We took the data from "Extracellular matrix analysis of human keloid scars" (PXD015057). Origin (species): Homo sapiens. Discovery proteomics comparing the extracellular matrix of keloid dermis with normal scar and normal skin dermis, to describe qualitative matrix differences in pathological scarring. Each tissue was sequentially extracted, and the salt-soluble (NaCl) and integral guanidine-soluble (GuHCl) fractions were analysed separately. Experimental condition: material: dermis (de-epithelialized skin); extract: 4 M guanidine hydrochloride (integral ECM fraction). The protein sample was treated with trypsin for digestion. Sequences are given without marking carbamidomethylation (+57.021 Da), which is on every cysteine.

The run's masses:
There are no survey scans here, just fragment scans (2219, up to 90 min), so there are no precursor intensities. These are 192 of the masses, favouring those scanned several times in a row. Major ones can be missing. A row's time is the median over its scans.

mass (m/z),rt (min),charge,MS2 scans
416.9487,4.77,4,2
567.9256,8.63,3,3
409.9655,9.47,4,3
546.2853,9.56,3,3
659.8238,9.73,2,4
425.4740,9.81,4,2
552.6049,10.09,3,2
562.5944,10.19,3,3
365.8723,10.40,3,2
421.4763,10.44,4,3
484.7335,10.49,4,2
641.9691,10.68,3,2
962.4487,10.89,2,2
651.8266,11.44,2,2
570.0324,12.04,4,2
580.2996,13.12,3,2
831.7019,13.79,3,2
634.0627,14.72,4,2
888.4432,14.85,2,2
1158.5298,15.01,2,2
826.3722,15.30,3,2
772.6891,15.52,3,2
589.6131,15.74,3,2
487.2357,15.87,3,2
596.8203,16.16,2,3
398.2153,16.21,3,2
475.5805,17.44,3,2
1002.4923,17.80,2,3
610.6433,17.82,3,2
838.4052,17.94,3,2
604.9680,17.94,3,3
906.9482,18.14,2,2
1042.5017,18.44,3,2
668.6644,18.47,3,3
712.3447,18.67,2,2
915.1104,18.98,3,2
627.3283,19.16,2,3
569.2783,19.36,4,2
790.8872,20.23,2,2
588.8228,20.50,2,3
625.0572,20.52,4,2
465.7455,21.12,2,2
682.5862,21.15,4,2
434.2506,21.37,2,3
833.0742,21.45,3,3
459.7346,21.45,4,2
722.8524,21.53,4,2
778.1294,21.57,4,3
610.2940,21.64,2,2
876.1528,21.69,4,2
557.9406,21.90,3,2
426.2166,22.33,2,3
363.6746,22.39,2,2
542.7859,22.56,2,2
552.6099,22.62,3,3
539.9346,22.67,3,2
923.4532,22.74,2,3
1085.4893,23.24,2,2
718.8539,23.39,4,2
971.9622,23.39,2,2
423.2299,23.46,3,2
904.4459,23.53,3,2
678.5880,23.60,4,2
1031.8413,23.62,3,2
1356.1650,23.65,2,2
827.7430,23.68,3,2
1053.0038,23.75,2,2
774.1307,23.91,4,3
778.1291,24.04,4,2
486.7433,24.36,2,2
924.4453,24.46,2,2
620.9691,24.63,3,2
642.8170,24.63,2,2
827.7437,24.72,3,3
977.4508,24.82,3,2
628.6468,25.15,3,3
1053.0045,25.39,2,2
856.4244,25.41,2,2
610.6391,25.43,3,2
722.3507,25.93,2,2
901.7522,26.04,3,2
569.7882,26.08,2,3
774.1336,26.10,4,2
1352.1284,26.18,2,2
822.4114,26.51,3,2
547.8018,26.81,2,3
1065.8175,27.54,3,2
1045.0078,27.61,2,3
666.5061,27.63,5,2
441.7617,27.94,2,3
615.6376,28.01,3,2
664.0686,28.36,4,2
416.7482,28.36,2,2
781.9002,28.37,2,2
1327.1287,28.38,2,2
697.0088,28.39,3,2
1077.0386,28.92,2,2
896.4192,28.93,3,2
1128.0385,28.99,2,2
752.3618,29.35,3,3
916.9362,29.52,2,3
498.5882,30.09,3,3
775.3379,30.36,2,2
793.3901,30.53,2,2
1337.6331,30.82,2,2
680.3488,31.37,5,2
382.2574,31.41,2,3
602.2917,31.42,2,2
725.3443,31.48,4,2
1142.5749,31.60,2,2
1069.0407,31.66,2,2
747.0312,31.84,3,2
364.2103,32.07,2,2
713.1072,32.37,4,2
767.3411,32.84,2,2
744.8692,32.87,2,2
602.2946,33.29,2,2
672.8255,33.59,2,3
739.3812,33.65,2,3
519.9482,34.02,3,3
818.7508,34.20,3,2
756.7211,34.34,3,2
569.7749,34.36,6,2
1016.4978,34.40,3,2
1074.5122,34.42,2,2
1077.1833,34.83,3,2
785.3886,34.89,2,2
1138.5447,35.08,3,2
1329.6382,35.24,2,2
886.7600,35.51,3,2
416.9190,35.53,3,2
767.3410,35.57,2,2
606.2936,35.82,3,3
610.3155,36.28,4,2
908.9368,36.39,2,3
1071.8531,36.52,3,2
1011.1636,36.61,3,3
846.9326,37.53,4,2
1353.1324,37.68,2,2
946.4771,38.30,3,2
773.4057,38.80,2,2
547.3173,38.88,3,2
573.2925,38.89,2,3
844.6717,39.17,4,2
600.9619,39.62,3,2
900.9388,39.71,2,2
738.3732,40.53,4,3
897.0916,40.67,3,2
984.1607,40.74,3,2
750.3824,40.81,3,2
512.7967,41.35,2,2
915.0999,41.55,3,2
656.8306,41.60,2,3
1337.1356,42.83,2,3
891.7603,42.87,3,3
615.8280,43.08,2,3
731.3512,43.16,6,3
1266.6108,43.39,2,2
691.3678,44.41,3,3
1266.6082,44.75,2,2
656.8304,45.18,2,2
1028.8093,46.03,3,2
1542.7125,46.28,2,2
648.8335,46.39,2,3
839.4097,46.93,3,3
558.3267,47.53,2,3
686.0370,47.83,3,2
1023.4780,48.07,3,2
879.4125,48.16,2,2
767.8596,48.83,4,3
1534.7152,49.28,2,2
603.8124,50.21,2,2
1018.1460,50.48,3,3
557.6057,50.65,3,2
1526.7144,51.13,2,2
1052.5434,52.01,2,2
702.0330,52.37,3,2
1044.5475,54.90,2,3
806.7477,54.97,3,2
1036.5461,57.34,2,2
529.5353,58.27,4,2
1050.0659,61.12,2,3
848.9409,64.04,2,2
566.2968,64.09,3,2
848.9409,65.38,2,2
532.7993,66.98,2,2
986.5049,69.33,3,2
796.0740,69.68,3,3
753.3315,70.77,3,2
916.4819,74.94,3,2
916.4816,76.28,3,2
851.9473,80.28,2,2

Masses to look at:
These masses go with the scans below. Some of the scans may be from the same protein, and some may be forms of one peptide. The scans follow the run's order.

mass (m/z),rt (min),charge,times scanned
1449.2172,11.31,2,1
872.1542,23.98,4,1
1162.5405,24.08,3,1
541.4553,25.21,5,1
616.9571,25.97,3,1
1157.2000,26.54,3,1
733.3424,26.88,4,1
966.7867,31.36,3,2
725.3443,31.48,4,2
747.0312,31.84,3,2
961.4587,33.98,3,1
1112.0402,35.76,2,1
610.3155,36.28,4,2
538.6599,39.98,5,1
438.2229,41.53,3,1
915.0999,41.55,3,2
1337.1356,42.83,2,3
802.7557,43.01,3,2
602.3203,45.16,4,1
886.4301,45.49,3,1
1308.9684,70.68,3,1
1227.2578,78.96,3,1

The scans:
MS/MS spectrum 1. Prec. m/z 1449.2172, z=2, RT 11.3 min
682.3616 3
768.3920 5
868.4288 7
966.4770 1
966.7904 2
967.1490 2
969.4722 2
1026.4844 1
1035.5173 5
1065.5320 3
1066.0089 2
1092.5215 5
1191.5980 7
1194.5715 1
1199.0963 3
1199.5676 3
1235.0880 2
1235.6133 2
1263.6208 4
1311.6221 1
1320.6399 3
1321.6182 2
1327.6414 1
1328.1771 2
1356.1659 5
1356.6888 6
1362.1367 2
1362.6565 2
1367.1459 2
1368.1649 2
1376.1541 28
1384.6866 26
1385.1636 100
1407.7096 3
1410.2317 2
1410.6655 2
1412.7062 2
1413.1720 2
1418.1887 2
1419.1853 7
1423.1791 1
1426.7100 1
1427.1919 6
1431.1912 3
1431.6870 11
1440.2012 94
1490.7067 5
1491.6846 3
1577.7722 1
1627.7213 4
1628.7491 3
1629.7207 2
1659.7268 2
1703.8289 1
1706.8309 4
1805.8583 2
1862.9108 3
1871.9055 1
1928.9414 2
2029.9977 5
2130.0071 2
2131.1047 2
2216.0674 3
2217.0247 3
Peptide matches:
1) EGGKGPRGETGPAGRP(ox)GEVGPP(ox)GPP(ox)GPAGEK - tentative
From: Collagen alpha-1(I) chain (COL1A1, P02452), if the peptide is right
Marked peaks:
768.39: y(8)
1035.52: y(11)
1092.52: y(12)
1191.60: y(13)
1320.64: y(14)
1490.71: y(16)
1703.83: y(18)
1871.91: y(20)
1928.94: y(21)
2030.00: y(22)
2216.07: y(24)
1235.09: y(26)(2+)
1263.62: y(27)(2+)
1327.64: y(28)(2+)
1356.17: y(29)(2+)
1384.69: y(30)(2+)
682.36: b(7)
868.43: b(9)
969.47: b(10)
1026.48: b(11)
1194.57: b(13)
1407.71: b(15)
1577.77: b(17)
1706.83: b(18)
1805.86: b(19)
1862.91: b(20)
2130.01: b(23)
1065.53: b(23)(2+)
1199.10: b(26)(2+)
1311.62: b(29)(2+)
1376.15: b(30)(2+)
1367.15: b(30)-H2O(2+)
1440.20: p-H2O(2+)

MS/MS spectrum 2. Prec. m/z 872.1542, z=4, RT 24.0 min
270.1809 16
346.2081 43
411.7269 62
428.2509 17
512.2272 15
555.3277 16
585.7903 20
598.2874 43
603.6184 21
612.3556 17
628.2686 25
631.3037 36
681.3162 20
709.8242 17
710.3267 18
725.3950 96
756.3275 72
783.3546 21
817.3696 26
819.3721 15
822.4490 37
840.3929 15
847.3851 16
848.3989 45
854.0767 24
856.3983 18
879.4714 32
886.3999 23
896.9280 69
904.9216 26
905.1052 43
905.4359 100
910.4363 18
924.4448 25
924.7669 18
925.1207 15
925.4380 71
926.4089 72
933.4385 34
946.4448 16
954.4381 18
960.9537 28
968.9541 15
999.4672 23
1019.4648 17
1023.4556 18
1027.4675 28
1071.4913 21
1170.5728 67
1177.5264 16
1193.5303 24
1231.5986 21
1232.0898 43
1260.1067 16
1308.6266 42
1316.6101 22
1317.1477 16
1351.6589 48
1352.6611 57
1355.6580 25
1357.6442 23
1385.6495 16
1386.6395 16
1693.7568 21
Peptide matches:
1) GAP(ox)GDRGEP(ox)GPP(ox)GPAGFAGPPGADGQPGAKGEP(ox)GDAGAK - speculative
2) GAP(ox)GDRGEP(ox)GPPGP(ox)AGFAGPPGADGQPGAKGEP(ox)GDAGAK - speculative
From: Collagen alpha-1(I) chain (COL1A1, P02452), if the peptide is right
Marked peaks, taking the likeliest candidate:
346.21: y(4)
631.30: y(7)
817.37: y(9)
1170.57: y(13)
585.79: y(13)(2+)
1355.66: y(15)
848.40: y(19)(2+)
896.93: y(20)(2+)
598.29: y(20)(3+)
925.44: y(21)(2+)
960.95: y(22)(2+)
1232.09: y(28)(2+)
854.08: y(29)(3+)
756.33: b(8)
926.41: b(10)
1023.46: b(11)
512.23: b(11)(2+)
1193.53: b(13)
681.32: b(15)(2+)
709.82: b(16)(2+)
783.35: b(17)(2+)
1693.76: b(19)
847.39: b(19)(2+)
999.47: y(11)-NH3
628.27: internal P(ox)GDRGE
710.33: b(16)(2+) M+1

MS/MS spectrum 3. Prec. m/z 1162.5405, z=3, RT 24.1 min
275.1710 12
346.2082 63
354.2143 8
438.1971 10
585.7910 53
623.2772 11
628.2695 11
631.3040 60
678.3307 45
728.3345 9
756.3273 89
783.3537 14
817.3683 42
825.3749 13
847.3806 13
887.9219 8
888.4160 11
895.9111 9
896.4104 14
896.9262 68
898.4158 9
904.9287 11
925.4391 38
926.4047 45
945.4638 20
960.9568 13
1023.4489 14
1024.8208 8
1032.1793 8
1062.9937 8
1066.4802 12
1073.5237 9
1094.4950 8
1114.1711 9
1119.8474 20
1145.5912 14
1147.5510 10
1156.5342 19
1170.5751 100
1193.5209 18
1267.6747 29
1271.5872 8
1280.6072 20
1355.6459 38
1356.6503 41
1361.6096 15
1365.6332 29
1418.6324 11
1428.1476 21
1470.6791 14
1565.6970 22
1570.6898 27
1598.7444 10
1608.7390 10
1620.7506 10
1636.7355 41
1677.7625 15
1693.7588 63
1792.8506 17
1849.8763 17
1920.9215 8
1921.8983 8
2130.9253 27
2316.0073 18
Peptide matches:
1) GAP(ox)GDRGEP(ox)GPP(ox)GPAGFAGPPGADGQPGAKGEP(ox)GDAGAK - fair
From: Collagen alpha-1(I) chain (COL1A1, P02452), if the peptide is right
Marked peaks:
275.17: y(3)
346.21: y(4)
631.30: y(7)
817.37: y(9)
945.46: y(10)
1073.52: y(12)
1170.58: y(13)
585.79: y(13)(2+)
1355.65: y(15)
678.33: y(15)(2+)
1470.68: y(16)
1598.74: y(18)
1792.85: y(20)
896.93: y(20)(2+)
1849.88: y(21)
925.44: y(21)(2+)
1920.92: y(22)
960.96: y(22)(2+)
1062.99: y(24)(2+)
1280.61: y(29)(2+)
1365.63: y(31)(2+)
1119.85: y(37)(3+)
756.33: b(8)
926.40: b(10)
1023.45: b(11)
1193.52: b(13)
1361.61: b(15)
1418.63: b(16)
1565.70: b(17)
783.35: b(17)(2+)
1636.74: b(18)
1693.76: b(19)
847.38: b(19)(2+)
895.91: b(20)(2+)
1094.50: b(25)(2+)
2316.01: b(26)
1428.15: b(32)(2+)
1570.69: b(35)(2+)
887.92: y(20)-H2O(2+)
888.42: y(20)-NH3(2+)
1356.65: y(31)-H2O(2+)
728.33: a(8)
1608.74: a(18)
1156.53: p-H2O(3+)
354.21: internal PGAK
438.20: internal P(ox)GPP(ox)G
628.27: internal P(ox)GDRGE
896.41: b(20)(2+) M+1

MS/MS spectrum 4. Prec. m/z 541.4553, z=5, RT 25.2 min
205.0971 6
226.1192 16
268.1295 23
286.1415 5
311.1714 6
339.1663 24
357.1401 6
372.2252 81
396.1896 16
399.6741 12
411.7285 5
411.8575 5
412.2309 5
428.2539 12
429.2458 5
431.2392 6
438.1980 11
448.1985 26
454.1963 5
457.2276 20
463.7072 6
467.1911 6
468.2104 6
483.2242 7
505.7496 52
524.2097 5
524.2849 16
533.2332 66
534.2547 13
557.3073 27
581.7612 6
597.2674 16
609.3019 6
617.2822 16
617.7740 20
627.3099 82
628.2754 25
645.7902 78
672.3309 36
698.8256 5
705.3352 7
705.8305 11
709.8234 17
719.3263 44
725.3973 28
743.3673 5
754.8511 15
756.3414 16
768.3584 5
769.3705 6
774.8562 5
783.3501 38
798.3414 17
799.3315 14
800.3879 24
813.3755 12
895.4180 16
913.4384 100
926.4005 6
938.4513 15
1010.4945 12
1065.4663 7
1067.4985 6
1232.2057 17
Peptide matches:
1) GAP(ox)GDRGEP(ox)GPP(ox)GPAGFAGPP(ox)GADGQPGAK - speculative
From: Collagen alpha-1(I) chain (COL1A1, P02452), if the peptide is right
Marked peaks:
372.23: y(4)
557.31: y(6)
672.33: y(7)
743.37: y(8)
800.39: y(9)
913.44: y(10)
457.23: y(10)(2+)
1010.49: y(11)
505.75: y(11)(2+)
1067.50: y(12)
534.25: y(12)(2+)
756.34: b(8)
926.40: b(10)
463.71: b(10)(2+)
597.27: b(13)(2+)
645.79: b(14)(2+)
709.82: b(16)(2+)
783.35: b(17)(2+)
895.42: y(10)-H2O
698.83: y(16)-NH3(2+)
1065.47: b(24)-NH3(2+)
205.10: internal GF
226.12: internal QP
268.13: internal P(ox)GP
339.17: internal P(ox)GPA
357.14: internal AP(ox)GD
396.19: internal P(ox)GPAG
438.20: internal P(ox)GPP(ox)G
454.20: internal PP(ox)GAD

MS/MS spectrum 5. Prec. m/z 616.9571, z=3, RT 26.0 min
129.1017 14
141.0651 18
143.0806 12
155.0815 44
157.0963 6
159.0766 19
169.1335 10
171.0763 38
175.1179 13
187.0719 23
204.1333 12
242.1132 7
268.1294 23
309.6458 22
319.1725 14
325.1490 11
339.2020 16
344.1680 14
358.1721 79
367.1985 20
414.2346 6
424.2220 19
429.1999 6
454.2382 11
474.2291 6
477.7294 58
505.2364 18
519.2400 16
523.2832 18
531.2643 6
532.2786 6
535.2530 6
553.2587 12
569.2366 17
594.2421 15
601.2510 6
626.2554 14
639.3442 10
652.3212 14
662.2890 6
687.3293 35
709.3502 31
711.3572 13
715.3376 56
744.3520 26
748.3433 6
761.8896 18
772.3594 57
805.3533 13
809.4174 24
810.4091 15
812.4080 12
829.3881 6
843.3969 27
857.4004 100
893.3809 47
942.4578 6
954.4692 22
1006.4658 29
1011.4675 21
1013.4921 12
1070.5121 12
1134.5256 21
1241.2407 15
Peptide matches:
1) GPP(ox)GP(ox)MGPP(ox)GLAGPP(ox)GESGR - speculative
2) GPP(ox)GPM(ox)GPP(ox)GLAGPP(ox)GESGR - speculative
From: Collagen alpha-1(I) chain (COL1A1, P02452), if the peptide is right
Marked peaks, taking the likeliest candidate:
175.12: y(1)
319.17: y(3)
505.24: y(5)
309.65: y(6)(2+)
715.34: y(7)
358.17: y(7)(2+)
772.36: y(8)
843.40: y(9)
1013.49: y(11)
155.08: b(2)
268.13: b(3)
325.15: b(4)
569.24: b(6)
626.26: b(7)
893.38: b(10)
1006.47: b(11)
1134.53: b(13)
339.20: internal LAGP

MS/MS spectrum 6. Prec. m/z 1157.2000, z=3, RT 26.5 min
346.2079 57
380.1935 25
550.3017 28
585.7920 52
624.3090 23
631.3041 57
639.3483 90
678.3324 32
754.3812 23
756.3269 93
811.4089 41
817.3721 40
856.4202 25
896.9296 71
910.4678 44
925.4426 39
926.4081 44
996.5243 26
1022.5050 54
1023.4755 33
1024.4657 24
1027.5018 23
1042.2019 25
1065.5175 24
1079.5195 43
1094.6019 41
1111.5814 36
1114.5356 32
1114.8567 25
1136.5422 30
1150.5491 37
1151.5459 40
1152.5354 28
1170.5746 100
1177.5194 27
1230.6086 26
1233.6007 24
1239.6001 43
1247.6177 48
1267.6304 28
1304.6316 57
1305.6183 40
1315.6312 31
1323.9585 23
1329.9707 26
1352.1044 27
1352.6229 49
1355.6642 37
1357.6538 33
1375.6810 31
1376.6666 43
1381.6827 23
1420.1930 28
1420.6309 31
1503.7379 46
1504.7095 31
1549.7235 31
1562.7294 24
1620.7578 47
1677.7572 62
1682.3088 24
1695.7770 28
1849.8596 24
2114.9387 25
Peptide matches:
1) GAP(ox)GDRGEP(ox)GPPGPAGFAGPPGADGQPGAKGEP(ox)GDAGAK - speculative
From: Collagen alpha-1(I) chain (COL1A1, P02452), if the peptide is right
Marked peaks:
346.21: y(4)
631.30: y(7)
817.37: y(9)
1170.57: y(13)
585.79: y(13)(2+)
1355.66: y(15)
678.33: y(15)(2+)
1695.78: y(19)
896.93: y(20)(2+)
1849.86: y(21)
925.44: y(21)(2+)
1357.65: y(31)(2+)
756.33: b(8)
926.41: b(10)
1177.52: b(13)
1549.72: b(17)
1620.76: b(18)
1677.76: b(19)
2114.94: b(24)
1562.73: b(35)(2+)
1151.55: p-NH3(3+)
380.19: internal PGPAG

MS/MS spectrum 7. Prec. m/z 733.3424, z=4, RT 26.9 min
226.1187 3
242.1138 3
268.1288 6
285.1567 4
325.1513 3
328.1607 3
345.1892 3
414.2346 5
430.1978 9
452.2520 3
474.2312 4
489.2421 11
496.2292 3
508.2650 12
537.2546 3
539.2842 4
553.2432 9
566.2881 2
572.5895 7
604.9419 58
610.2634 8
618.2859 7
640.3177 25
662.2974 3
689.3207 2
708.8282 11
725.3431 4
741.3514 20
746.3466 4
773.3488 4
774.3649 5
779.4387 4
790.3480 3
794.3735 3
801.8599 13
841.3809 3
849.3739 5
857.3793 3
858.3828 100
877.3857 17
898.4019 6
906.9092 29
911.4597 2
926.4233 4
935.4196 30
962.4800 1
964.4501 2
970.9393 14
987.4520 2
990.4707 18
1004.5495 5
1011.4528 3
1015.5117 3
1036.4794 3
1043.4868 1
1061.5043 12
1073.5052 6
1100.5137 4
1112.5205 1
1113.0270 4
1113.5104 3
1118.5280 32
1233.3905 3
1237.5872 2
Peptide matches:
1) GPP(ox)GPMGPP(ox)GLAGPP(ox)GESGREGAP(ox)GAEGSP(ox)GR - fair
From: Collagen alpha-1(I) chain (COL1A1, P02452), if the peptide is right
Marked peaks:
345.19: y(3)
489.24: y(5)
618.29: y(6)
689.32: y(7)
746.35: y(8)
430.20: y(9)(2+)
987.45: y(11)
708.83: y(15)(2+)
773.35: y(16)(2+)
801.86: y(17)(2+)
858.38: y(18)(2+)
572.59: y(18)(3+)
906.91: y(19)(2+)
604.94: y(19)(3+)
935.42: y(20)(2+)
970.94: y(21)(2+)
1112.52: y(24)(2+)
774.36: y(25)(3+)
268.13: b(3)
325.15: b(4)
553.24: b(6)
610.26: b(7)
877.39: b(10)
990.47: b(11)
1061.50: b(12)
1118.53: b(13)
1036.48: b(23)(2+)
328.16: y(3)-NH3
841.38: y(9)-H2O
849.37: y(18)-H2O(2+)
898.40: y(19)-NH3(2+)
926.42: y(20)-H2O(2+)
1043.49: b(12)-H2O
1100.51: b(13)-H2O
962.48: a(11)
226.12: internal AGP
242.11: internal GAP(ox)
452.25: internal PP(ox)GLA

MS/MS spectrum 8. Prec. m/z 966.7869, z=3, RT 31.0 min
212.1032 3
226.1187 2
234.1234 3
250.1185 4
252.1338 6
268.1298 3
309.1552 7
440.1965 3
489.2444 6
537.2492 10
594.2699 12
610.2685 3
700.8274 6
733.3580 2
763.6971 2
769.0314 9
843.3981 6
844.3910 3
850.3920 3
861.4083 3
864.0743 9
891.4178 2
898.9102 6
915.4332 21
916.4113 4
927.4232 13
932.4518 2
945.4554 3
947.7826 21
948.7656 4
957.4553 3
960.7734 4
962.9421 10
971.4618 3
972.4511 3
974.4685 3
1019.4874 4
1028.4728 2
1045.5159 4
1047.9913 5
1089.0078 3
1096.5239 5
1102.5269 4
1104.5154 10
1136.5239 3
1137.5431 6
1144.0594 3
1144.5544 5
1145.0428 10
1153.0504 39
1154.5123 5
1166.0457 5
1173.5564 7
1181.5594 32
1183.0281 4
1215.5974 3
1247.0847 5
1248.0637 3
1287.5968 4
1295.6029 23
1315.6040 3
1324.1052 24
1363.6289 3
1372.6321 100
Peptide matches:
1) GPPGPMGPP(ox)GLAGPP(ox)GESGREGAPGAEGSP(ox)GR - fair
From: Collagen alpha-1(I) chain (COL1A1, P02452), if the peptide is right
Marked peaks:
489.24: y(5)
843.40: y(9)
971.46: y(11)
700.83: y(15)(2+)
850.39: y(18)(2+)
898.91: y(19)(2+)
927.42: y(20)(2+)
962.94: y(21)(2+)
1019.49: y(22)(2+)
1047.99: y(23)(2+)
1104.52: y(24)(2+)
1153.05: y(25)(2+)
1181.56: y(26)(2+)
1247.08: y(27)(2+)
1295.60: y(28)(2+)
1324.11: y(29)(2+)
1372.63: y(30)(2+)
915.43: y(30)(3+)
947.78: y(31)(3+)
252.13: b(3)
309.16: b(4)
537.25: b(6)
594.27: b(7)
861.41: b(10)
974.47: b(11)
1045.52: b(12)
1102.53: b(13)
1028.47: b(23)(2+)
1144.06: y(25)-H2O(2+)
1315.60: y(29)-NH3(2+)
1363.63: y(30)-H2O(2+)
234.12: b(3)-H2O
891.42: b(20)-NH3(2+)
1096.52: b(25)-H2O(2+)
960.77: p-H2O(3+)
226.12: internal AGP
268.13: internal GPP(ox)
440.20: internal PGPMG
1144.55: y(25)-H2O(2+) M+1

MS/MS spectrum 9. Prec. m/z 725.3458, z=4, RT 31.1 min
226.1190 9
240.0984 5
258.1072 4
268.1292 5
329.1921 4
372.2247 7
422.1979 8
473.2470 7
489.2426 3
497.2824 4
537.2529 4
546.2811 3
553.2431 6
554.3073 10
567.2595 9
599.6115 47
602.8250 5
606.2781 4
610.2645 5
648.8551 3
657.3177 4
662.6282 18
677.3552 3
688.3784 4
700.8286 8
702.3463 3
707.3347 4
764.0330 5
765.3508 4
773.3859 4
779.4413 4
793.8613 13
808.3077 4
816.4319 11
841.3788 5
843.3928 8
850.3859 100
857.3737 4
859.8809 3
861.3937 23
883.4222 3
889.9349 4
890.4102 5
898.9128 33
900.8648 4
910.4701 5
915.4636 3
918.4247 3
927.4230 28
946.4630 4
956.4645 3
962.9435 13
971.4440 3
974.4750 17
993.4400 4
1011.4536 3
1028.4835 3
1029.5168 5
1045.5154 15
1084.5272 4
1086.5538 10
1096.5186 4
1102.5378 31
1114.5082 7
Peptide matches:
1) GPP(ox)GPMGPPGLAGPP(ox)GESGREGAP(ox)GAEGSPGR - speculative
From: Collagen alpha-1(I) chain (COL1A1, P02452), if the peptide is right
Marked peaks:
329.19: y(3)
473.25: y(5)
843.39: y(9)
971.44: y(11)
657.32: y(14)(2+)
700.83: y(15)(2+)
765.35: y(16)(2+)
793.86: y(17)(2+)
850.39: y(18)(2+)
567.26: y(18)(3+)
898.91: y(19)(2+)
599.61: y(19)(3+)
927.42: y(20)(2+)
962.94: y(21)(2+)
1096.52: y(24)(2+)
268.13: b(3)
422.20: b(5)
553.24: b(6)
610.26: b(7)
861.39: b(10)
974.48: b(11)
1045.52: b(12)
1102.54: b(13)
1028.48: b(23)(2+)
841.38: y(18)-H2O(2+)
918.42: y(20)-H2O(2+)
956.46: b(11)-H2O
1084.53: b(13)-H2O
226.12: internal AGP
240.10: internal EGA-H2O
258.11: internal EGA
537.25: internal PMGPPG

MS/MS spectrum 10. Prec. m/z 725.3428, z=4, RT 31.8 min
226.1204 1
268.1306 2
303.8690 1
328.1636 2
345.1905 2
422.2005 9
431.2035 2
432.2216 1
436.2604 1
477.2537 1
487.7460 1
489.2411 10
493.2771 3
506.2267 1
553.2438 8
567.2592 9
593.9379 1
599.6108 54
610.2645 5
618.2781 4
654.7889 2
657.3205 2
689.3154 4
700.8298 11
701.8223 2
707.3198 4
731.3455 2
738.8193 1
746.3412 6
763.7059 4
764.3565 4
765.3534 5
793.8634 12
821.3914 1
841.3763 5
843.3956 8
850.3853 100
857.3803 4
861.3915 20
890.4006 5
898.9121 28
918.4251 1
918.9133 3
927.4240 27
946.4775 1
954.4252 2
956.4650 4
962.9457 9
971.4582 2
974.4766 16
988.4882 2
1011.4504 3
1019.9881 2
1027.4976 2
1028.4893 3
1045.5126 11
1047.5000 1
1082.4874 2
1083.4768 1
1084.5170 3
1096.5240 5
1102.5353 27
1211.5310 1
Peptide matches:
1) GPP(ox)GPMGPPGLAGPP(ox)GESGREGAPGAEGSP(ox)GR - fair
2) GPPGPM(ox)GPPGLAGPP(ox)GESGREGAPGAEGSP(ox)GR - speculative
From: Collagen alpha-1(I) chain (COL1A1, P02452), if the peptide is right
Marked peaks, taking the likeliest candidate:
345.19: y(3)
432.22: y(4)
489.24: y(5)
618.28: y(6)
689.32: y(7)
746.34: y(8)
843.40: y(9)
971.46: y(11)
657.32: y(14)(2+)
700.83: y(15)(2+)
765.35: y(16)(2+)
793.86: y(17)(2+)
850.39: y(18)(2+)
567.26: y(18)(3+)
898.91: y(19)(2+)
599.61: y(19)(3+)
927.42: y(20)(2+)
962.95: y(21)(2+)
1096.52: y(24)(2+)
731.35: y(24)(3+)
763.71: y(25)(3+)
268.13: b(3)
422.20: b(5)
553.24: b(6)
610.26: b(7)
707.32: b(8)
861.39: b(10)
974.48: b(11)
1045.51: b(12)
1102.54: b(13)
1028.49: b(23)(2+)
328.16: y(3)-NH3
954.43: y(11)-NH3
1082.49: y(12)-H2O
1083.48: y(12)-NH3
841.38: y(18)-H2O(2+)
890.40: y(19)-NH3(2+)
918.43: y(20)-H2O(2+)
918.91: y(20)-NH3(2+)
956.47: b(11)-H2O
1027.50: b(12)-H2O
1084.52: b(13)-H2O
946.48: a(11)
226.12: internal AGP
493.28: internal PPGLAG

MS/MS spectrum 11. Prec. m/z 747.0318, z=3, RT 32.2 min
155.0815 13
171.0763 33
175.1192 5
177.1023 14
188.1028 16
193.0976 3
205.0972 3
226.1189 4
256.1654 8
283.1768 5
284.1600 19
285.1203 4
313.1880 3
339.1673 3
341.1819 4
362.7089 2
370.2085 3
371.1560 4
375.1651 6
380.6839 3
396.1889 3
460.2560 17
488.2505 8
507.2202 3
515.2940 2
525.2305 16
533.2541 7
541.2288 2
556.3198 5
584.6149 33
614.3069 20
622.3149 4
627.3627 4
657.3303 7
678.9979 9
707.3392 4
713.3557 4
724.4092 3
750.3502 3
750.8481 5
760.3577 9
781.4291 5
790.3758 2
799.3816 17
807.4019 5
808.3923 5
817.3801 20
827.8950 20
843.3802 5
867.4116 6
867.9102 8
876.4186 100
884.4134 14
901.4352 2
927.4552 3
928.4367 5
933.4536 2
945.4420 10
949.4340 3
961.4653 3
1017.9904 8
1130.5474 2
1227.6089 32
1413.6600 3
Peptide matches:
1) GFP(ox)GLPGPSGEPGKQGPSGASGER - good
From: Collagen alpha-1(I) chain (COL1A1, P02452)
Marked peaks:
175.12: y(1)
760.36: y(8)
380.68: y(8)(2+)
817.38: y(9)
945.44: y(10)
1130.55: y(12)
1227.61: y(13)
614.31: y(13)(2+)
1413.66: y(15)
707.34: y(15)(2+)
750.85: y(16)(2+)
799.38: y(17)(2+)
827.90: y(18)(2+)
876.42: y(19)(2+)
961.47: y(21)(2+)
1017.99: y(22)(2+)
679.00: y(22)(3+)
205.10: b(2)
375.17: b(4)
488.25: b(5)
790.38: y(17)-H2O(2+)
867.41: y(19)-H2O(2+)
867.91: y(19)-NH3(2+)
808.39: b(9)-H2O
177.10: a(2)
460.26: a(5)
155.08: internal PG
171.08: internal P(ox)G
283.18: internal PGK
284.16: internal P(ox)GL
339.17: internal PGPS
371.16: internal PSGE
396.19: internal PGPSG
525.23: internal PGPSGE

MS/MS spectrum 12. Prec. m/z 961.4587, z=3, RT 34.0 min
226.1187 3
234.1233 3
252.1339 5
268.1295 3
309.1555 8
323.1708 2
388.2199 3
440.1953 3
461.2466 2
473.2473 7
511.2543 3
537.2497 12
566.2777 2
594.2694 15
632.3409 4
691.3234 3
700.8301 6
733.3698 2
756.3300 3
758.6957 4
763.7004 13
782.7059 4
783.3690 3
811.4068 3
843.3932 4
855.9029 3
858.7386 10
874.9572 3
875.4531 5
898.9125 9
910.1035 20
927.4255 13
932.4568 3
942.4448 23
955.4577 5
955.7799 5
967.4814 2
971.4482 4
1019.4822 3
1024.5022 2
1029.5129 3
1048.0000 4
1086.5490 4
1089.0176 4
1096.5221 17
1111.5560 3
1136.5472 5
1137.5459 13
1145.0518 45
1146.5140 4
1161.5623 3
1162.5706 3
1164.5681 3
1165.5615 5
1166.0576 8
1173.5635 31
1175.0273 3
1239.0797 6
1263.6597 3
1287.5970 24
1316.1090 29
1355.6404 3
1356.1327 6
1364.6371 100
Peptide matches:
1) GPPGPMGPPGLAGPP(ox)GESGREGAP(ox)GAEGSPGR - speculative
From: Collagen alpha-1(I) chain (COL1A1, P02452), if the peptide is right
Marked peaks:
473.25: y(5)
843.39: y(9)
971.45: y(11)
700.83: y(15)(2+)
898.91: y(19)(2+)
927.43: y(20)(2+)
1019.48: y(22)(2+)
1048.00: y(23)(2+)
1096.52: y(24)(2+)
1145.05: y(25)(2+)
1173.56: y(26)(2+)
1239.08: y(27)(2+)
1287.60: y(28)(2+)
1316.11: y(29)(2+)
1364.64: y(30)(2+)
942.44: y(31)(3+)
252.13: b(3)
309.16: b(4)
537.25: b(6)
594.27: b(7)
691.32: b(8)
1029.51: b(12)
1086.55: b(13)
1136.55: y(25)-NH3(2+)
1164.57: y(26)-H2O(2+)
1355.64: y(30)-H2O(2+)
1356.13: y(30)-NH3(2+)
234.12: b(3)-H2O
566.28: a(7)
955.46: p-H2O(3+)
955.78: p-NH3(3+)
226.12: internal AGP
268.13: internal GPP(ox)
440.20: internal PGPMG

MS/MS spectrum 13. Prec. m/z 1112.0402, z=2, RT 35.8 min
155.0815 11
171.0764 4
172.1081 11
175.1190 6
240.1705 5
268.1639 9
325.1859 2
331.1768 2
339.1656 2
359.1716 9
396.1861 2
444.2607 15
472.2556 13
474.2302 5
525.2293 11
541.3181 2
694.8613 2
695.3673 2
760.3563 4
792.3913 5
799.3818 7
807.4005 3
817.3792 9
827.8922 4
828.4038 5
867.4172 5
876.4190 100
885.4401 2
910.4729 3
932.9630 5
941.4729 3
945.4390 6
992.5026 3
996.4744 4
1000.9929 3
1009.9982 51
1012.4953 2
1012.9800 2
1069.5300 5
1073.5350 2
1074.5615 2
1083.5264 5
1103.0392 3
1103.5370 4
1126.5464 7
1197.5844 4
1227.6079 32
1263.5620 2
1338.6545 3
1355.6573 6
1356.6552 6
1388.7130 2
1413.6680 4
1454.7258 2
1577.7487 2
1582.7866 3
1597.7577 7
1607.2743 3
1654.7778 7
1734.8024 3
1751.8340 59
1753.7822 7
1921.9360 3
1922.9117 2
Against scan 11, this peptide measures about 16.01 Da lighter. The peaks in common include that scan's y(8), y(9), y(10), y(13), y(15), y(17)(2+), y(18)(2+) and y(19)(2+). Shifted by that mass, divided by the ion's charge: scan 11's y(22)(2+) to 1010.00.
Peptide matches:
1) GFPGLPGPSGEPGKQGPSGASGER - firm
From: Collagen alpha-1(I) chain (COL1A1, P02452)
Marked peaks:
175.12: y(1)
760.36: y(8)
817.38: y(9)
945.44: y(10)
1073.54: y(11)
1227.61: y(13)
1356.66: y(14)
1413.67: y(15)
1597.76: y(17)
799.38: y(17)(2+)
1654.78: y(18)
827.89: y(18)(2+)
1751.83: y(19)
876.42: y(19)(2+)
932.96: y(20)(2+)
1921.94: y(21)
1010.00: y(22)(2+)
1083.53: y(23)(2+)
359.17: b(4)
472.26: b(5)
996.47: b(11)
1734.80: y(19)-NH3
867.42: y(19)-H2O(2+)
1000.99: y(22)-H2O(2+)
331.18: a(4)
444.26: a(5)
1103.04: p-H2O(2+)
1103.54: p-NH3(2+)
155.08: internal PG
268.16: internal PGL
325.19: internal GLPG
339.17: internal PGPS
396.19: internal PGPSG
525.23: internal PGPSGE

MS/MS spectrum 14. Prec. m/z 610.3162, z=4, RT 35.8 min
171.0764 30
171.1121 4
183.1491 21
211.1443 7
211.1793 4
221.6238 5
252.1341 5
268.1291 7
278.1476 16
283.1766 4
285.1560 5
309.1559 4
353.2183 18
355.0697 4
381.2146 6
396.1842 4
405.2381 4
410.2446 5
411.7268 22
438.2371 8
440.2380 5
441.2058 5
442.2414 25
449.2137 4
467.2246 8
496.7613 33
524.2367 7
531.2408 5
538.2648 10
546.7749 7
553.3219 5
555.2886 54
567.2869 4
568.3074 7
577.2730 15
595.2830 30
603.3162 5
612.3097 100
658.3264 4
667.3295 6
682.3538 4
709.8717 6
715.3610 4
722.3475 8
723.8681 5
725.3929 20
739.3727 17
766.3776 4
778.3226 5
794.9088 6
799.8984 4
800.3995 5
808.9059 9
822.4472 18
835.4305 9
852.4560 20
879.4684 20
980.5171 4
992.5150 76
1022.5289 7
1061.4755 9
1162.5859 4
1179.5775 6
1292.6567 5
Peptide matches:
1) GPPGSAGAPGKDGLNGLP(ox)GPIGP(ox)P(ox)GPR - fair
From: Collagen alpha-1(I) chain (COL1A1, P02452), if the peptide is right
Marked peaks:
442.24: y(4)
221.62: y(4)(2+)
555.29: y(5)
278.15: y(5)(2+)
612.31: y(6)
725.39: y(7)
822.45: y(8)
411.73: y(8)(2+)
879.47: y(9)
440.24: y(9)(2+)
992.52: y(10)
496.76: y(10)(2+)
252.13: b(3)
309.16: b(4)
396.18: b(5)
467.22: b(6)
595.28: b(8)
1162.59: b(14)
667.33: b(16)(2+)
723.87: b(17)(2+)
808.91: b(19)(2+)
538.26: y(5)-NH3
449.21: b(6)-H2O
577.27: b(8)-H2O
658.33: b(16)-H2O(2+)
715.36: b(17)-NH3(2+)
799.90: b(19)-H2O(2+)
567.29: a(8)
171.08: internal P(ox)G
171.11: internal GL
183.15: internal PI-CO
211.14: internal PI
268.13: internal P(ox)GP
283.18: internal PGK
285.16: internal GLN
381.21: internal LP(ox)GP
438.24: internal P(ox)GPIG
441.21: internal PGSAGA
568.31: internal PGKDGL
800.40: b(19)-H2O(2+) M+1

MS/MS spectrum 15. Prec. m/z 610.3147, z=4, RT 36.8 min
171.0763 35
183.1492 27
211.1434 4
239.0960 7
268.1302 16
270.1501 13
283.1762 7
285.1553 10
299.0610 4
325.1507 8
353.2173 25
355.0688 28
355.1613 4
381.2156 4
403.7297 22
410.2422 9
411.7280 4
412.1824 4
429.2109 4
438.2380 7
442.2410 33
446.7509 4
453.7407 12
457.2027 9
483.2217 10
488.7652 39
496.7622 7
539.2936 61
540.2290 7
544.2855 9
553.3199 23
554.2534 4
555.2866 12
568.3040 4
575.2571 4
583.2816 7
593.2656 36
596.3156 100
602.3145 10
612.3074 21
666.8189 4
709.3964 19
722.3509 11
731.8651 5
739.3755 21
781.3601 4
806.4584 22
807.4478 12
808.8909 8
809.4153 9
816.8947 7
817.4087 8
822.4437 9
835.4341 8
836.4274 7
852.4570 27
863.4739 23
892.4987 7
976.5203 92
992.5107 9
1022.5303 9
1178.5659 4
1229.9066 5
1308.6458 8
Peptide matches:
1) GPP(ox)GSAGAPGKDGLNGLP(ox)GPIGPP(ox)GPR - tentative
2) GP(ox)PGSAGAPGKDGLNGLP(ox)GPIGPP(ox)GPR - speculative
From: Collagen alpha-1(I) chain (COL1A1, P02452), if the peptide is right
Marked peaks, taking the likeliest candidate:
442.24: y(4)
539.29: y(5)
270.15: y(5)(2+)
596.32: y(6)
709.40: y(7)
806.46: y(8)
403.73: y(8)(2+)
863.47: y(9)
976.52: y(10)
488.77: y(10)(2+)
268.13: b(3)
325.15: b(4)
412.18: b(5)
483.22: b(6)
731.87: b(17)(2+)
816.89: b(19)(2+)
593.27: b(8)-H2O
666.82: b(16)-NH3(2+)
171.08: internal P(ox)G
183.15: internal PI-CO
211.14: internal PI
283.18: internal PGK
285.16: internal GLN
355.16: internal PP(ox)GS
381.22: internal LP(ox)GP
438.24: internal P(ox)GPIG
457.20: internal P(ox)GSAGA

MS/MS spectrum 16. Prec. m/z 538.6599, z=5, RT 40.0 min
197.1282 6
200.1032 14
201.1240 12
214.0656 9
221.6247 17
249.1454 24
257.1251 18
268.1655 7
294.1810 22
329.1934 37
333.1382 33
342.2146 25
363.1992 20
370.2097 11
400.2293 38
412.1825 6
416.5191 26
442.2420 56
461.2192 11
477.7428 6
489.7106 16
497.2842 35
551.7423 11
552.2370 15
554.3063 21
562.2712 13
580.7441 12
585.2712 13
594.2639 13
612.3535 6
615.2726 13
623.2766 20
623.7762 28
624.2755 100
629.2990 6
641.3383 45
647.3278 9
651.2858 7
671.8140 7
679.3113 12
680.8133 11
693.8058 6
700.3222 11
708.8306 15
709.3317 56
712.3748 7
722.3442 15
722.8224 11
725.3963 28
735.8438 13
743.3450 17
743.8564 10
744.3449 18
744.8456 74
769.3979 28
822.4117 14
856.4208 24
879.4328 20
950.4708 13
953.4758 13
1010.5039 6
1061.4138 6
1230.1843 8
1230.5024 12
Peptide matches:
1) GFSGLQGPP(ox)GPPGSP(ox)GEQGPSGASGPAGPR - speculative
2) GFSGLQGPPGPP(ox)GSP(ox)GEQGPSGASGPAGPR - speculative
3) GFSGLQGPP(ox)GPP(ox)GSPGEQGPSGASGPAGPR - speculative
From: Collagen alpha-1(I) chain (COL1A1, P02452), if the peptide is right
Marked peaks, taking the likeliest candidate:
329.19: y(3)
400.23: y(4)
497.28: y(5)
249.15: y(5)(2+)
554.31: y(6)
641.34: y(7)
712.37: y(8)
769.40: y(9)
856.42: y(10)
953.48: y(11)
1010.50: y(12)
629.30: b(7)-H2O
412.18: internal EQGP

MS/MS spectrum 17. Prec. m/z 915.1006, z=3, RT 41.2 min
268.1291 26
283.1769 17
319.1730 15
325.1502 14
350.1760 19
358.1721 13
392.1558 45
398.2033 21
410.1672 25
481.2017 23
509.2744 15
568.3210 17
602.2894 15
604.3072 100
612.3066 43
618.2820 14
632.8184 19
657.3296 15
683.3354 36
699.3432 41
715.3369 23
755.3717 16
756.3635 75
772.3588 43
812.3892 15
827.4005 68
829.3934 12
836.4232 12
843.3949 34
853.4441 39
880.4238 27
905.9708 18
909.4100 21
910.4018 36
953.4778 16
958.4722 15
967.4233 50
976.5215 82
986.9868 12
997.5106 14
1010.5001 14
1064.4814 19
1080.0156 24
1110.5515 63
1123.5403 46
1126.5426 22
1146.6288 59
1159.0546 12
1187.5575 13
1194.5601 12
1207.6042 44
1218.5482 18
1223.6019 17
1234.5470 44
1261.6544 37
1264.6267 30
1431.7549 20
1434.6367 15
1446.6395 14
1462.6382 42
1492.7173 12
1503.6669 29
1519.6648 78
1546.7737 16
Peptide matches:
1) QGPSGASGERGPP(ox)GPMGPP(ox)GLAGPPGESGR - fair
From: Collagen alpha-1(I) chain (COL1A1, P02452), if the peptide is right
Marked peaks:
319.17: y(3)
602.29: y(6)
699.34: y(7)
350.18: y(7)(2+)
756.36: y(8)
827.40: y(9)
997.51: y(11)
1110.55: y(12)
1207.60: y(13)
604.31: y(13)(2+)
1264.63: y(14)
632.82: y(14)(2+)
1492.72: y(16)
880.42: y(19)(2+)
986.99: y(21)(2+)
1080.02: y(23)(2+)
1123.54: y(24)(2+)
1159.05: y(25)(2+)
1187.56: y(26)(2+)
1194.56: b(13)
410.17: b(5)-NH3
481.20: b(6)-NH3
910.40: b(10)-NH3
967.42: b(11)-NH3
1064.48: b(12)-NH3
1234.55: b(14)-NH3
1462.64: b(16)-NH3
1519.66: b(17)-NH3
268.13: internal GPP(ox)
325.15: internal GPP(ox)G
509.27: internal PP(ox)GLAG

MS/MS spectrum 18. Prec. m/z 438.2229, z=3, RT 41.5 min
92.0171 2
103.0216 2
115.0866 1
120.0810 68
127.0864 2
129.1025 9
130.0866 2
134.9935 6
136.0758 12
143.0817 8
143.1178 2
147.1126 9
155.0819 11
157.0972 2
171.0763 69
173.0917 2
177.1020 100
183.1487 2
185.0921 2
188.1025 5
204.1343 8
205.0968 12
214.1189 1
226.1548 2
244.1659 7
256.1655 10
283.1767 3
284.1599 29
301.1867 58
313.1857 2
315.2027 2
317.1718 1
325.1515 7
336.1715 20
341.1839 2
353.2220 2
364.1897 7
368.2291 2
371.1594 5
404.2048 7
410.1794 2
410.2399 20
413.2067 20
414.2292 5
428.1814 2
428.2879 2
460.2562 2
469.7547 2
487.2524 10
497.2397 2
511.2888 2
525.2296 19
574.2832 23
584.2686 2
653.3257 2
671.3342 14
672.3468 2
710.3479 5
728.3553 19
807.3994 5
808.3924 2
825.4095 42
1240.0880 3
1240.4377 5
Against scan 11, this peptide measures about 926.43 Da lighter. Recurring here: that scan's b(2). Moved by the same mass, divided by the ion's charge: scan 11's y(13) to 301.19 (y(3) here), y(17)(2+) to 336.17 (y(7)(2+) here), y(19)(2+) to 413.21 (y(9)(2+) here).
Peptide matches:
1) GFP(ox)GLPGPSGEPGK - fair
From: Collagen alpha-1(I) chain (COL1A1, P02452) (or a close relative), if the peptide is right
Marked peaks:
147.11: y(1)
204.13: y(2)
301.19: y(3)
487.25: y(5)
574.28: y(6)
671.33: y(7)
336.17: y(7)(2+)
728.36: y(8)
825.41: y(9)
413.21: y(9)(2+)
469.75: y(10)(2+)
205.10: b(2)
129.10: y(1)-H2O
130.09: y(1)-NH3
283.18: y(3)-H2O
284.16: y(3)-NH3
653.33: y(7)-H2O
710.35: y(8)-H2O
807.40: y(9)-H2O
404.20: y(9)-H2O(2+)
808.39: b(9)-H2O
177.10: a(2)
127.09: internal PG-CO
143.08: internal P(ox)G-CO
155.08: internal PG
157.10: internal PS-CO
171.08: internal P(ox)G
185.09: internal PS
525.23: internal PGPSGE
120.08: immonium F

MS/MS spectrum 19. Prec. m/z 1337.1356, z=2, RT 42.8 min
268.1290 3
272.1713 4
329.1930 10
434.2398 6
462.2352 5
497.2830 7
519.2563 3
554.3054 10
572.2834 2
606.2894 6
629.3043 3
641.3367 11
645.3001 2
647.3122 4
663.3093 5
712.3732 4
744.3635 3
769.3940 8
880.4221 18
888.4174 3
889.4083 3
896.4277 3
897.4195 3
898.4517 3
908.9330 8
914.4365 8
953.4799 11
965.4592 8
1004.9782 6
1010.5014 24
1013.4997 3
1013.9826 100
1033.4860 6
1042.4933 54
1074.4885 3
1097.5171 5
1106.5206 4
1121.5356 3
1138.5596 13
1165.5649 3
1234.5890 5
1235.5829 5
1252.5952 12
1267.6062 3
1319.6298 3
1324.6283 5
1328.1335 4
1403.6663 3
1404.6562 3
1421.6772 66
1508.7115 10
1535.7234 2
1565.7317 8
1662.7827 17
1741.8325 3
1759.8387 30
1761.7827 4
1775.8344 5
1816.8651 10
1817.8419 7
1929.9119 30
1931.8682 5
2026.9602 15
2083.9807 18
Peptide matches:
1) GFSGLQGPP(ox)GPPGSPGEQGPSGASGPAGPR - fair
From: Collagen alpha-1(I) chain (COL1A1, P02452), if the peptide is right
Marked peaks:
272.17: y(2)
329.19: y(3)
497.28: y(5)
554.31: y(6)
641.34: y(7)
712.37: y(8)
769.39: y(9)
953.48: y(11)
1010.50: y(12)
1138.56: y(13)
1267.61: y(14)
1324.63: y(15)
1421.68: y(16)
1508.71: y(17)
1565.73: y(18)
1662.78: y(19)
1759.84: y(20)
880.42: y(20)(2+)
1816.87: y(21)
908.93: y(21)(2+)
1929.91: y(22)
965.46: y(22)(2+)
2026.96: y(23)
1013.98: y(23)(2+)
2083.98: y(24)
1042.49: y(24)(2+)
1106.52: y(25)(2+)
462.24: b(5)
647.31: b(7)
744.36: b(8)
914.44: b(10)
1165.56: b(13)
1252.60: b(14)
1535.72: b(17)
1817.84: b(20)
1121.54: y(13)-NH3
1403.67: y(16)-H2O
1404.66: y(16)-NH3
1741.83: y(20)-H2O
1004.98: y(23)-H2O(2+)
1033.49: y(24)-H2O(2+)
1097.52: y(25)-H2O(2+)
572.28: b(6)-H2O
629.30: b(7)-H2O
896.43: b(10)-H2O
1234.59: b(14)-H2O
434.24: a(5)
1328.13: p-H2O(2+)
268.13: internal GPP(ox)
519.26: internal PP(ox)GPPG
1235.58: b(14)-H2O M+1

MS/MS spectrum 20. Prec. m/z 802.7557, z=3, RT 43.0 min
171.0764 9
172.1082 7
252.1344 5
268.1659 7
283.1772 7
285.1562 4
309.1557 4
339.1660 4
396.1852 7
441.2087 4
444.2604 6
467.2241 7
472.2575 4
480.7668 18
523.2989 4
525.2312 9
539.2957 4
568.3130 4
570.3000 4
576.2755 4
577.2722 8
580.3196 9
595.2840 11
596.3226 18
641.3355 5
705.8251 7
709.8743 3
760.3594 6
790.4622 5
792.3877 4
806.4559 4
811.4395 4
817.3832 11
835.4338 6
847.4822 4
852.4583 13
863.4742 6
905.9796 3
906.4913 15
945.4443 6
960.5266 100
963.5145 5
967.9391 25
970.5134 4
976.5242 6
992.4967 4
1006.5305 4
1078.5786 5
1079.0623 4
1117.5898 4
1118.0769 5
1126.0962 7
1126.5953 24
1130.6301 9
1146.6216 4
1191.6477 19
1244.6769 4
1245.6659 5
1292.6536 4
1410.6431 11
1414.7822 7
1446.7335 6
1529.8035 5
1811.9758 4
Peptide matches:
1) GPPGSAGAPGKDGLNGLPGPIGPP(ox)GPR - tentative
2) GPPGSAGAPGKDGLNGLP(ox)GPIGPPGPR - speculative
3) GPPGSAGAPGKDGLNGLPGP(ox)IGPPGPR - speculative
From: Collagen alpha-1(I) chain (COL1A1, P02452), if the peptide is right
Marked peaks, taking the likeliest candidate:
539.30: y(5)
806.46: y(8)
863.47: y(9)
960.53: y(10)
480.77: y(10)(2+)
1130.63: y(12)
1244.68: y(13)
1414.78: y(15)
1529.80: y(16)
1811.98: y(19)
906.49: y(19)(2+)
970.51: y(21)(2+)
1126.60: y(25)(2+)
252.13: b(3)
309.16: b(4)
396.19: b(5)
467.22: b(6)
595.28: b(8)
1446.73: b(17)
905.98: b(21)(2+)
472.26: y(10)-NH3(2+)
1117.59: y(25)-H2O(2+)
1118.08: y(25)-NH3(2+)
577.27: b(8)-H2O
792.39: b(19)-NH3(2+)
171.08: internal P(ox)G
268.17: internal GLP
283.18: internal PGK
285.16: internal GLN
339.17: internal PPGS
441.21: internal PGSAGA
568.31: internal PGKDGL

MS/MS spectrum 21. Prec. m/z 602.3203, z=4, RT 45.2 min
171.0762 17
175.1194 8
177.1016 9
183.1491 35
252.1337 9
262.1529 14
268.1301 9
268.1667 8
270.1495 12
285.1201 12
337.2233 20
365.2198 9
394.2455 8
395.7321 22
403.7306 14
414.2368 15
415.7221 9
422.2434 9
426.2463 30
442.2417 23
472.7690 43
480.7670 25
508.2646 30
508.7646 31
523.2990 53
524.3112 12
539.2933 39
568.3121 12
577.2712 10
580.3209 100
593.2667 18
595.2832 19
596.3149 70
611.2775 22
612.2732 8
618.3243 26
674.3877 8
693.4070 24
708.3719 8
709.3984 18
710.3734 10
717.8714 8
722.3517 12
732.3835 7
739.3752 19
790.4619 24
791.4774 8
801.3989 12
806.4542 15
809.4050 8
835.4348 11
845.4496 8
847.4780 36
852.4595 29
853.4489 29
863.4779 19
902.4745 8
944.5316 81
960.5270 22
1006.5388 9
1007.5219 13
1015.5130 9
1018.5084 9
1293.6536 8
Peptide matches:
1) GPP(ox)GSAGAPGKDGLNGLPGPIGPPGPR - speculative
2) GPPGSAGAP(ox)GKDGLNGLPGPIGPPGPR - speculative
3) GP(ox)PGSAGAPGKDGLNGLPGPIGPPGPR - speculative
From: Collagen alpha-1(I) chain (COL1A1, P02452), if the peptide is right
Marked peaks, taking the likeliest candidate:
175.12: y(1)
426.25: y(4)
523.30: y(5)
262.15: y(5)(2+)
580.32: y(6)
693.41: y(7)
790.46: y(8)
395.73: y(8)(2+)
847.48: y(9)
944.53: y(10)
472.77: y(10)(2+)
268.13: b(3)
611.28: b(8)
593.27: b(8)-H2O
252.13: internal PGP
268.17: internal GLP
365.22: internal LPGP
414.24: internal KDGL
422.24: internal PGPIG
568.31: internal PGKDGL

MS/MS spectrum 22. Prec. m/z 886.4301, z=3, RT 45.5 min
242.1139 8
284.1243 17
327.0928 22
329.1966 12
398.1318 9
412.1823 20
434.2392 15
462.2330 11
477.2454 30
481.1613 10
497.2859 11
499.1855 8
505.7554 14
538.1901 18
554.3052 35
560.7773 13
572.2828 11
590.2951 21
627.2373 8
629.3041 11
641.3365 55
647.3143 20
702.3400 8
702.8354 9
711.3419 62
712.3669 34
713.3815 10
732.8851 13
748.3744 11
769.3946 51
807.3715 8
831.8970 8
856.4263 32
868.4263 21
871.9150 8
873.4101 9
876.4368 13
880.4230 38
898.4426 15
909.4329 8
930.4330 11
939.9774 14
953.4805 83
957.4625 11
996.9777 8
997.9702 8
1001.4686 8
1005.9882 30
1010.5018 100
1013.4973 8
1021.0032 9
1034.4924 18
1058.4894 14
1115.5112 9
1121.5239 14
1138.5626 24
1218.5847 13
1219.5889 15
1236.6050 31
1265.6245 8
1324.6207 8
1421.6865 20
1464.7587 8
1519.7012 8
Peptide matches:
1) GFSGLQGPPGPPGSPGEQGPSGASGPAGPR - firm
From: Collagen alpha-1(I) chain (COL1A1, P02452)
Marked peaks:
329.20: y(3)
497.29: y(5)
554.31: y(6)
641.34: y(7)
712.37: y(8)
769.39: y(9)
856.43: y(10)
953.48: y(11)
477.25: y(11)(2+)
1010.50: y(12)
505.76: y(12)(2+)
1138.56: y(13)
1324.62: y(15)
1421.69: y(16)
711.34: y(16)(2+)
831.90: y(19)(2+)
880.42: y(20)(2+)
957.46: y(22)(2+)
1005.99: y(23)(2+)
1034.49: y(24)(2+)
462.23: b(5)
590.30: b(6)
647.31: b(7)
898.44: b(10)
1236.61: b(14)
1519.70: b(17)
1121.52: y(13)-NH3
560.78: y(13)-H2O(2+)
702.34: y(16)-H2O(2+)
702.84: y(16)-NH3(2+)
871.92: y(20)-NH3(2+)
996.98: y(23)-H2O(2+)
572.28: b(6)-H2O
629.30: b(7)-H2O
1218.58: b(14)-H2O
1219.59: b(14)-NH3
434.24: a(5)
242.11: internal PGS
284.12: internal PGE
412.18: internal PGEQ

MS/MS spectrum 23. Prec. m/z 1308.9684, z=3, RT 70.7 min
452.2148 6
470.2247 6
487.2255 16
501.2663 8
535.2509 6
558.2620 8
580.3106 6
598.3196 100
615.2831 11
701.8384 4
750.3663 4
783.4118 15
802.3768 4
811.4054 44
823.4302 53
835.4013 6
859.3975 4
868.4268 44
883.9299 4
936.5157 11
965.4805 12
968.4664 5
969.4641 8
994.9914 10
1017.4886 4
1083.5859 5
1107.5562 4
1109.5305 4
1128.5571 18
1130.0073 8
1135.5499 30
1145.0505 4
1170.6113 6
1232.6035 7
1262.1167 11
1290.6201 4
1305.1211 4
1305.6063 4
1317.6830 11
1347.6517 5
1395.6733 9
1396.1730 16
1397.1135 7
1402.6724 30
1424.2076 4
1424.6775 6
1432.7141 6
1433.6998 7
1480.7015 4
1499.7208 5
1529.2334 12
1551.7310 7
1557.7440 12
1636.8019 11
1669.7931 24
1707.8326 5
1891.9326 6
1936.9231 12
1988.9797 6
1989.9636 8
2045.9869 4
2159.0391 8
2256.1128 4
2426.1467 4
Peptide matches:
1) GRTGDAGPVGPP(ox)GPP(ox)GPP(ox)GPP(ox)GPPSAGFDFSFLPQPPQEK - fair
From: Collagen alpha-1(I) chain (COL1A1, P02452), if the peptide is right
Marked peaks:
501.27: y(4)
598.32: y(5)
823.43: y(7)
936.52: y(8)
1083.59: y(9)
1170.61: y(10)
1317.68: y(11)
1432.71: y(12)
1636.80: y(14)
1707.83: y(15)
1891.93: y(17)
1988.98: y(18)
994.99: y(18)(2+)
2045.99: y(19)
2159.04: y(20)
2256.11: y(21)
1128.56: y(21)(2+)
2426.15: y(23)
1262.12: y(24)(2+)
1290.62: y(25)(2+)
1395.67: y(27)(2+)
1480.70: y(29)(2+)
1529.23: y(30)(2+)
1557.74: y(31)(2+)
487.23: b(5)
558.26: b(6)
615.28: b(7)
811.41: b(9)
868.43: b(10)
965.48: b(11)
1135.55: b(13)
1232.60: b(14)
1402.67: b(16)
701.84: b(16)(2+)
1499.72: b(17)
750.37: b(17)(2+)
1669.79: b(19)
835.40: b(19)(2+)
883.93: b(20)(2+)
1936.92: b(22)
1017.49: b(23)(2+)
1109.53: b(25)(2+)
1145.05: b(26)(2+)
1551.73: b(33)(2+)
580.31: y(5)-H2O
783.41: a(9)
1107.56: a(13)
452.21: internal PPQE
535.25: internal PP(ox)GPP(ox)G
1396.17: y(27)(2+) M+1

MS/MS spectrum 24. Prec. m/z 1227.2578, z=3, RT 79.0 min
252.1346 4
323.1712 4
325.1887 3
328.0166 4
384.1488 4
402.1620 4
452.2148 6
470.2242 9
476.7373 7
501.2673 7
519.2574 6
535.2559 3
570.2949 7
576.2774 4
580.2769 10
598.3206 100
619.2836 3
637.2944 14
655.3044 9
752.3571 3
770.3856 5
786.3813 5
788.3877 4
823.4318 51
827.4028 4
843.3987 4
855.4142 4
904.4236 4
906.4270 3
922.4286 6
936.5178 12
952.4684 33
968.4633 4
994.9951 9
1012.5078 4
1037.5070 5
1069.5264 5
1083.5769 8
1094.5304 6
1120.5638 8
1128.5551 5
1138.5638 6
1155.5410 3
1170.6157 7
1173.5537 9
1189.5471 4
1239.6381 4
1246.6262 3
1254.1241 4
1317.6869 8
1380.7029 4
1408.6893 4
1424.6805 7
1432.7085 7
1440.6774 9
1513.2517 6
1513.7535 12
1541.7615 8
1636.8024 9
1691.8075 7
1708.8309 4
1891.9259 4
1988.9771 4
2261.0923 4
Peptide matches:
1) TGDAGPVGPP(ox)GPPGPPGPP(ox)GPPSAGFDFSFLPQPPQEK - speculative
2) TGDAGPVGPP(ox)GPPGPP(ox)GPPGPPSAGFDFSFLPQPPQEK - speculative
From: Collagen alpha-1(I) chain (COL1A1, P02452), if the peptide is right
Marked peaks, taking the likeliest candidate:
501.27: y(4)
598.32: y(5)
823.43: y(7)
936.52: y(8)
1083.58: y(9)
1170.62: y(10)
1317.69: y(11)
1432.71: y(12)
1636.80: y(14)
1891.93: y(17)
1988.98: y(18)
995.00: y(18)(2+)
1128.56: y(21)(2+)
1254.12: y(24)(2+)
1513.25: y(30)(2+)
1541.76: y(31)(2+)
402.16: b(5)
655.30: b(8)
752.36: b(9)
922.43: b(11)
1173.55: b(14)
1424.68: b(17)
1691.81: b(20)
384.15: b(5)-H2O
580.28: b(7)-H2O
637.29: b(8)-H2O
904.42: b(11)-H2O
1155.54: b(14)-H2O
252.13: internal GPP
323.17: internal PQP
325.19: internal AGPV
452.21: internal PPQE
519.26: internal PP(ox)GPPG
1513.75: y(30)(2+) M+1

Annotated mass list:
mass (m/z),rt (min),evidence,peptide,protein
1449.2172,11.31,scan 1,EGGKGPRGETGPAGRP(ox)GEVGPP(ox)GPP(ox)GPAGEK (uncertain),"COL1A1, if the peptide is right"
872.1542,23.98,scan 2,GAP(ox)GDRGEP(ox)GPP(ox)GPAGFAGPPGADGQPGAKGEP(ox)GDAGAK (only a guess),"COL1A1, if the peptide is right"
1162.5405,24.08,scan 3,GAP(ox)GDRGEP(ox)GPP(ox)GPAGFAGPPGADGQPGAKGEP(ox)GDAGAK (uncertain),"COL1A1, if the peptide is right"
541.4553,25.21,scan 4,GAP(ox)GDRGEP(ox)GPP(ox)GPAGFAGPP(ox)GADGQPGAK (only a guess),"COL1A1, if the peptide is right"
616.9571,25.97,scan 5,GPP(ox)GP(ox)MGPP(ox)GLAGPP(ox)GESGR (only a guess),"COL1A1, if the peptide is right"
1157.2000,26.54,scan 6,GAP(ox)GDRGEP(ox)GPPGPAGFAGPPGADGQPGAKGEP(ox)GDAGAK (only a guess),"COL1A1, if the peptide is right"
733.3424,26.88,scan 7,GPP(ox)GPMGPP(ox)GLAGPP(ox)GESGREGAP(ox)GAEGSP(ox)GR (uncertain),"COL1A1, if the peptide is right"
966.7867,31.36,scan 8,GPPGPMGPP(ox)GLAGPP(ox)GESGREGAPGAEGSP(ox)GR (uncertain),"COL1A1, if the peptide is right"
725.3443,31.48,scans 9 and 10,GPP(ox)GPMGPPGLAGPP(ox)GESGREGAPGAEGSP(ox)GR (uncertain),"COL1A1, if the peptide is right"
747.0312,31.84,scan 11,GFP(ox)GLPGPSGEPGKQGPSGASGER,COL1A1
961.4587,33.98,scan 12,GPPGPMGPPGLAGPP(ox)GESGREGAP(ox)GAEGSPGR (only a guess),"COL1A1, if the peptide is right"
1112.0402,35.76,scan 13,GFPGLPGPSGEPGKQGPSGASGER,COL1A1
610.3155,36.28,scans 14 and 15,GPPGSAGAPGKDGLNGLP(ox)GPIGP(ox)P(ox)GPR (uncertain),"COL1A1, if the peptide is right"
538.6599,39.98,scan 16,GFSGLQGPP(ox)GPPGSP(ox)GEQGPSGASGPAGPR (only a guess),"COL1A1, if the peptide is right"
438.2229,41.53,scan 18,GFP(ox)GLPGPSGEPGK (uncertain),"COL1A1 (or a close relative), if the peptide is right"
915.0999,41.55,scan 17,QGPSGASGERGPP(ox)GPMGPP(ox)GLAGPPGESGR (uncertain),"COL1A1, if the peptide is right"
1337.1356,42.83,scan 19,GFSGLQGPP(ox)GPPGSPGEQGPSGASGPAGPR (uncertain),"COL1A1, if the peptide is right"
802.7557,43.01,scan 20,GPPGSAGAPGKDGLNGLPGPIGPP(ox)GPR (only a guess),"COL1A1, if the peptide is right"
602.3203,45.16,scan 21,GPP(ox)GSAGAPGKDGLNGLPGPIGPPGPR (only a guess),"COL1A1, if the peptide is right"
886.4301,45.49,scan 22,GFSGLQGPPGPPGSPGEQGPSGASGPAGPR,COL1A1
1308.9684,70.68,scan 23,GRTGDAGPVGPP(ox)GPP(ox)GPP(ox)GPP(ox)GPPSAGFDFSFLPQPPQEK (uncertain),"COL1A1, if the peptide is right"
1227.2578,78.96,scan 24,TGDAGPVGPP(ox)GPPGPPGPP(ox)GPPSAGFDFSFLPQPPQEK (only a guess),"COL1A1, if the peptide is right"

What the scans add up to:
- Scans 11, 13 and 22: 2 peptides of Collagen alpha-1(I) chain (COL1A1, P02452). These scans cover residues 971-994 and 1112-1141 of its 1464 residues. Scans 1, 2, 3, 4, 5, 6, 7, 8, 9, 10, 12, 14, 15, 16, 17, 18, 19, 20, 21, 23 and 24 may belong here too.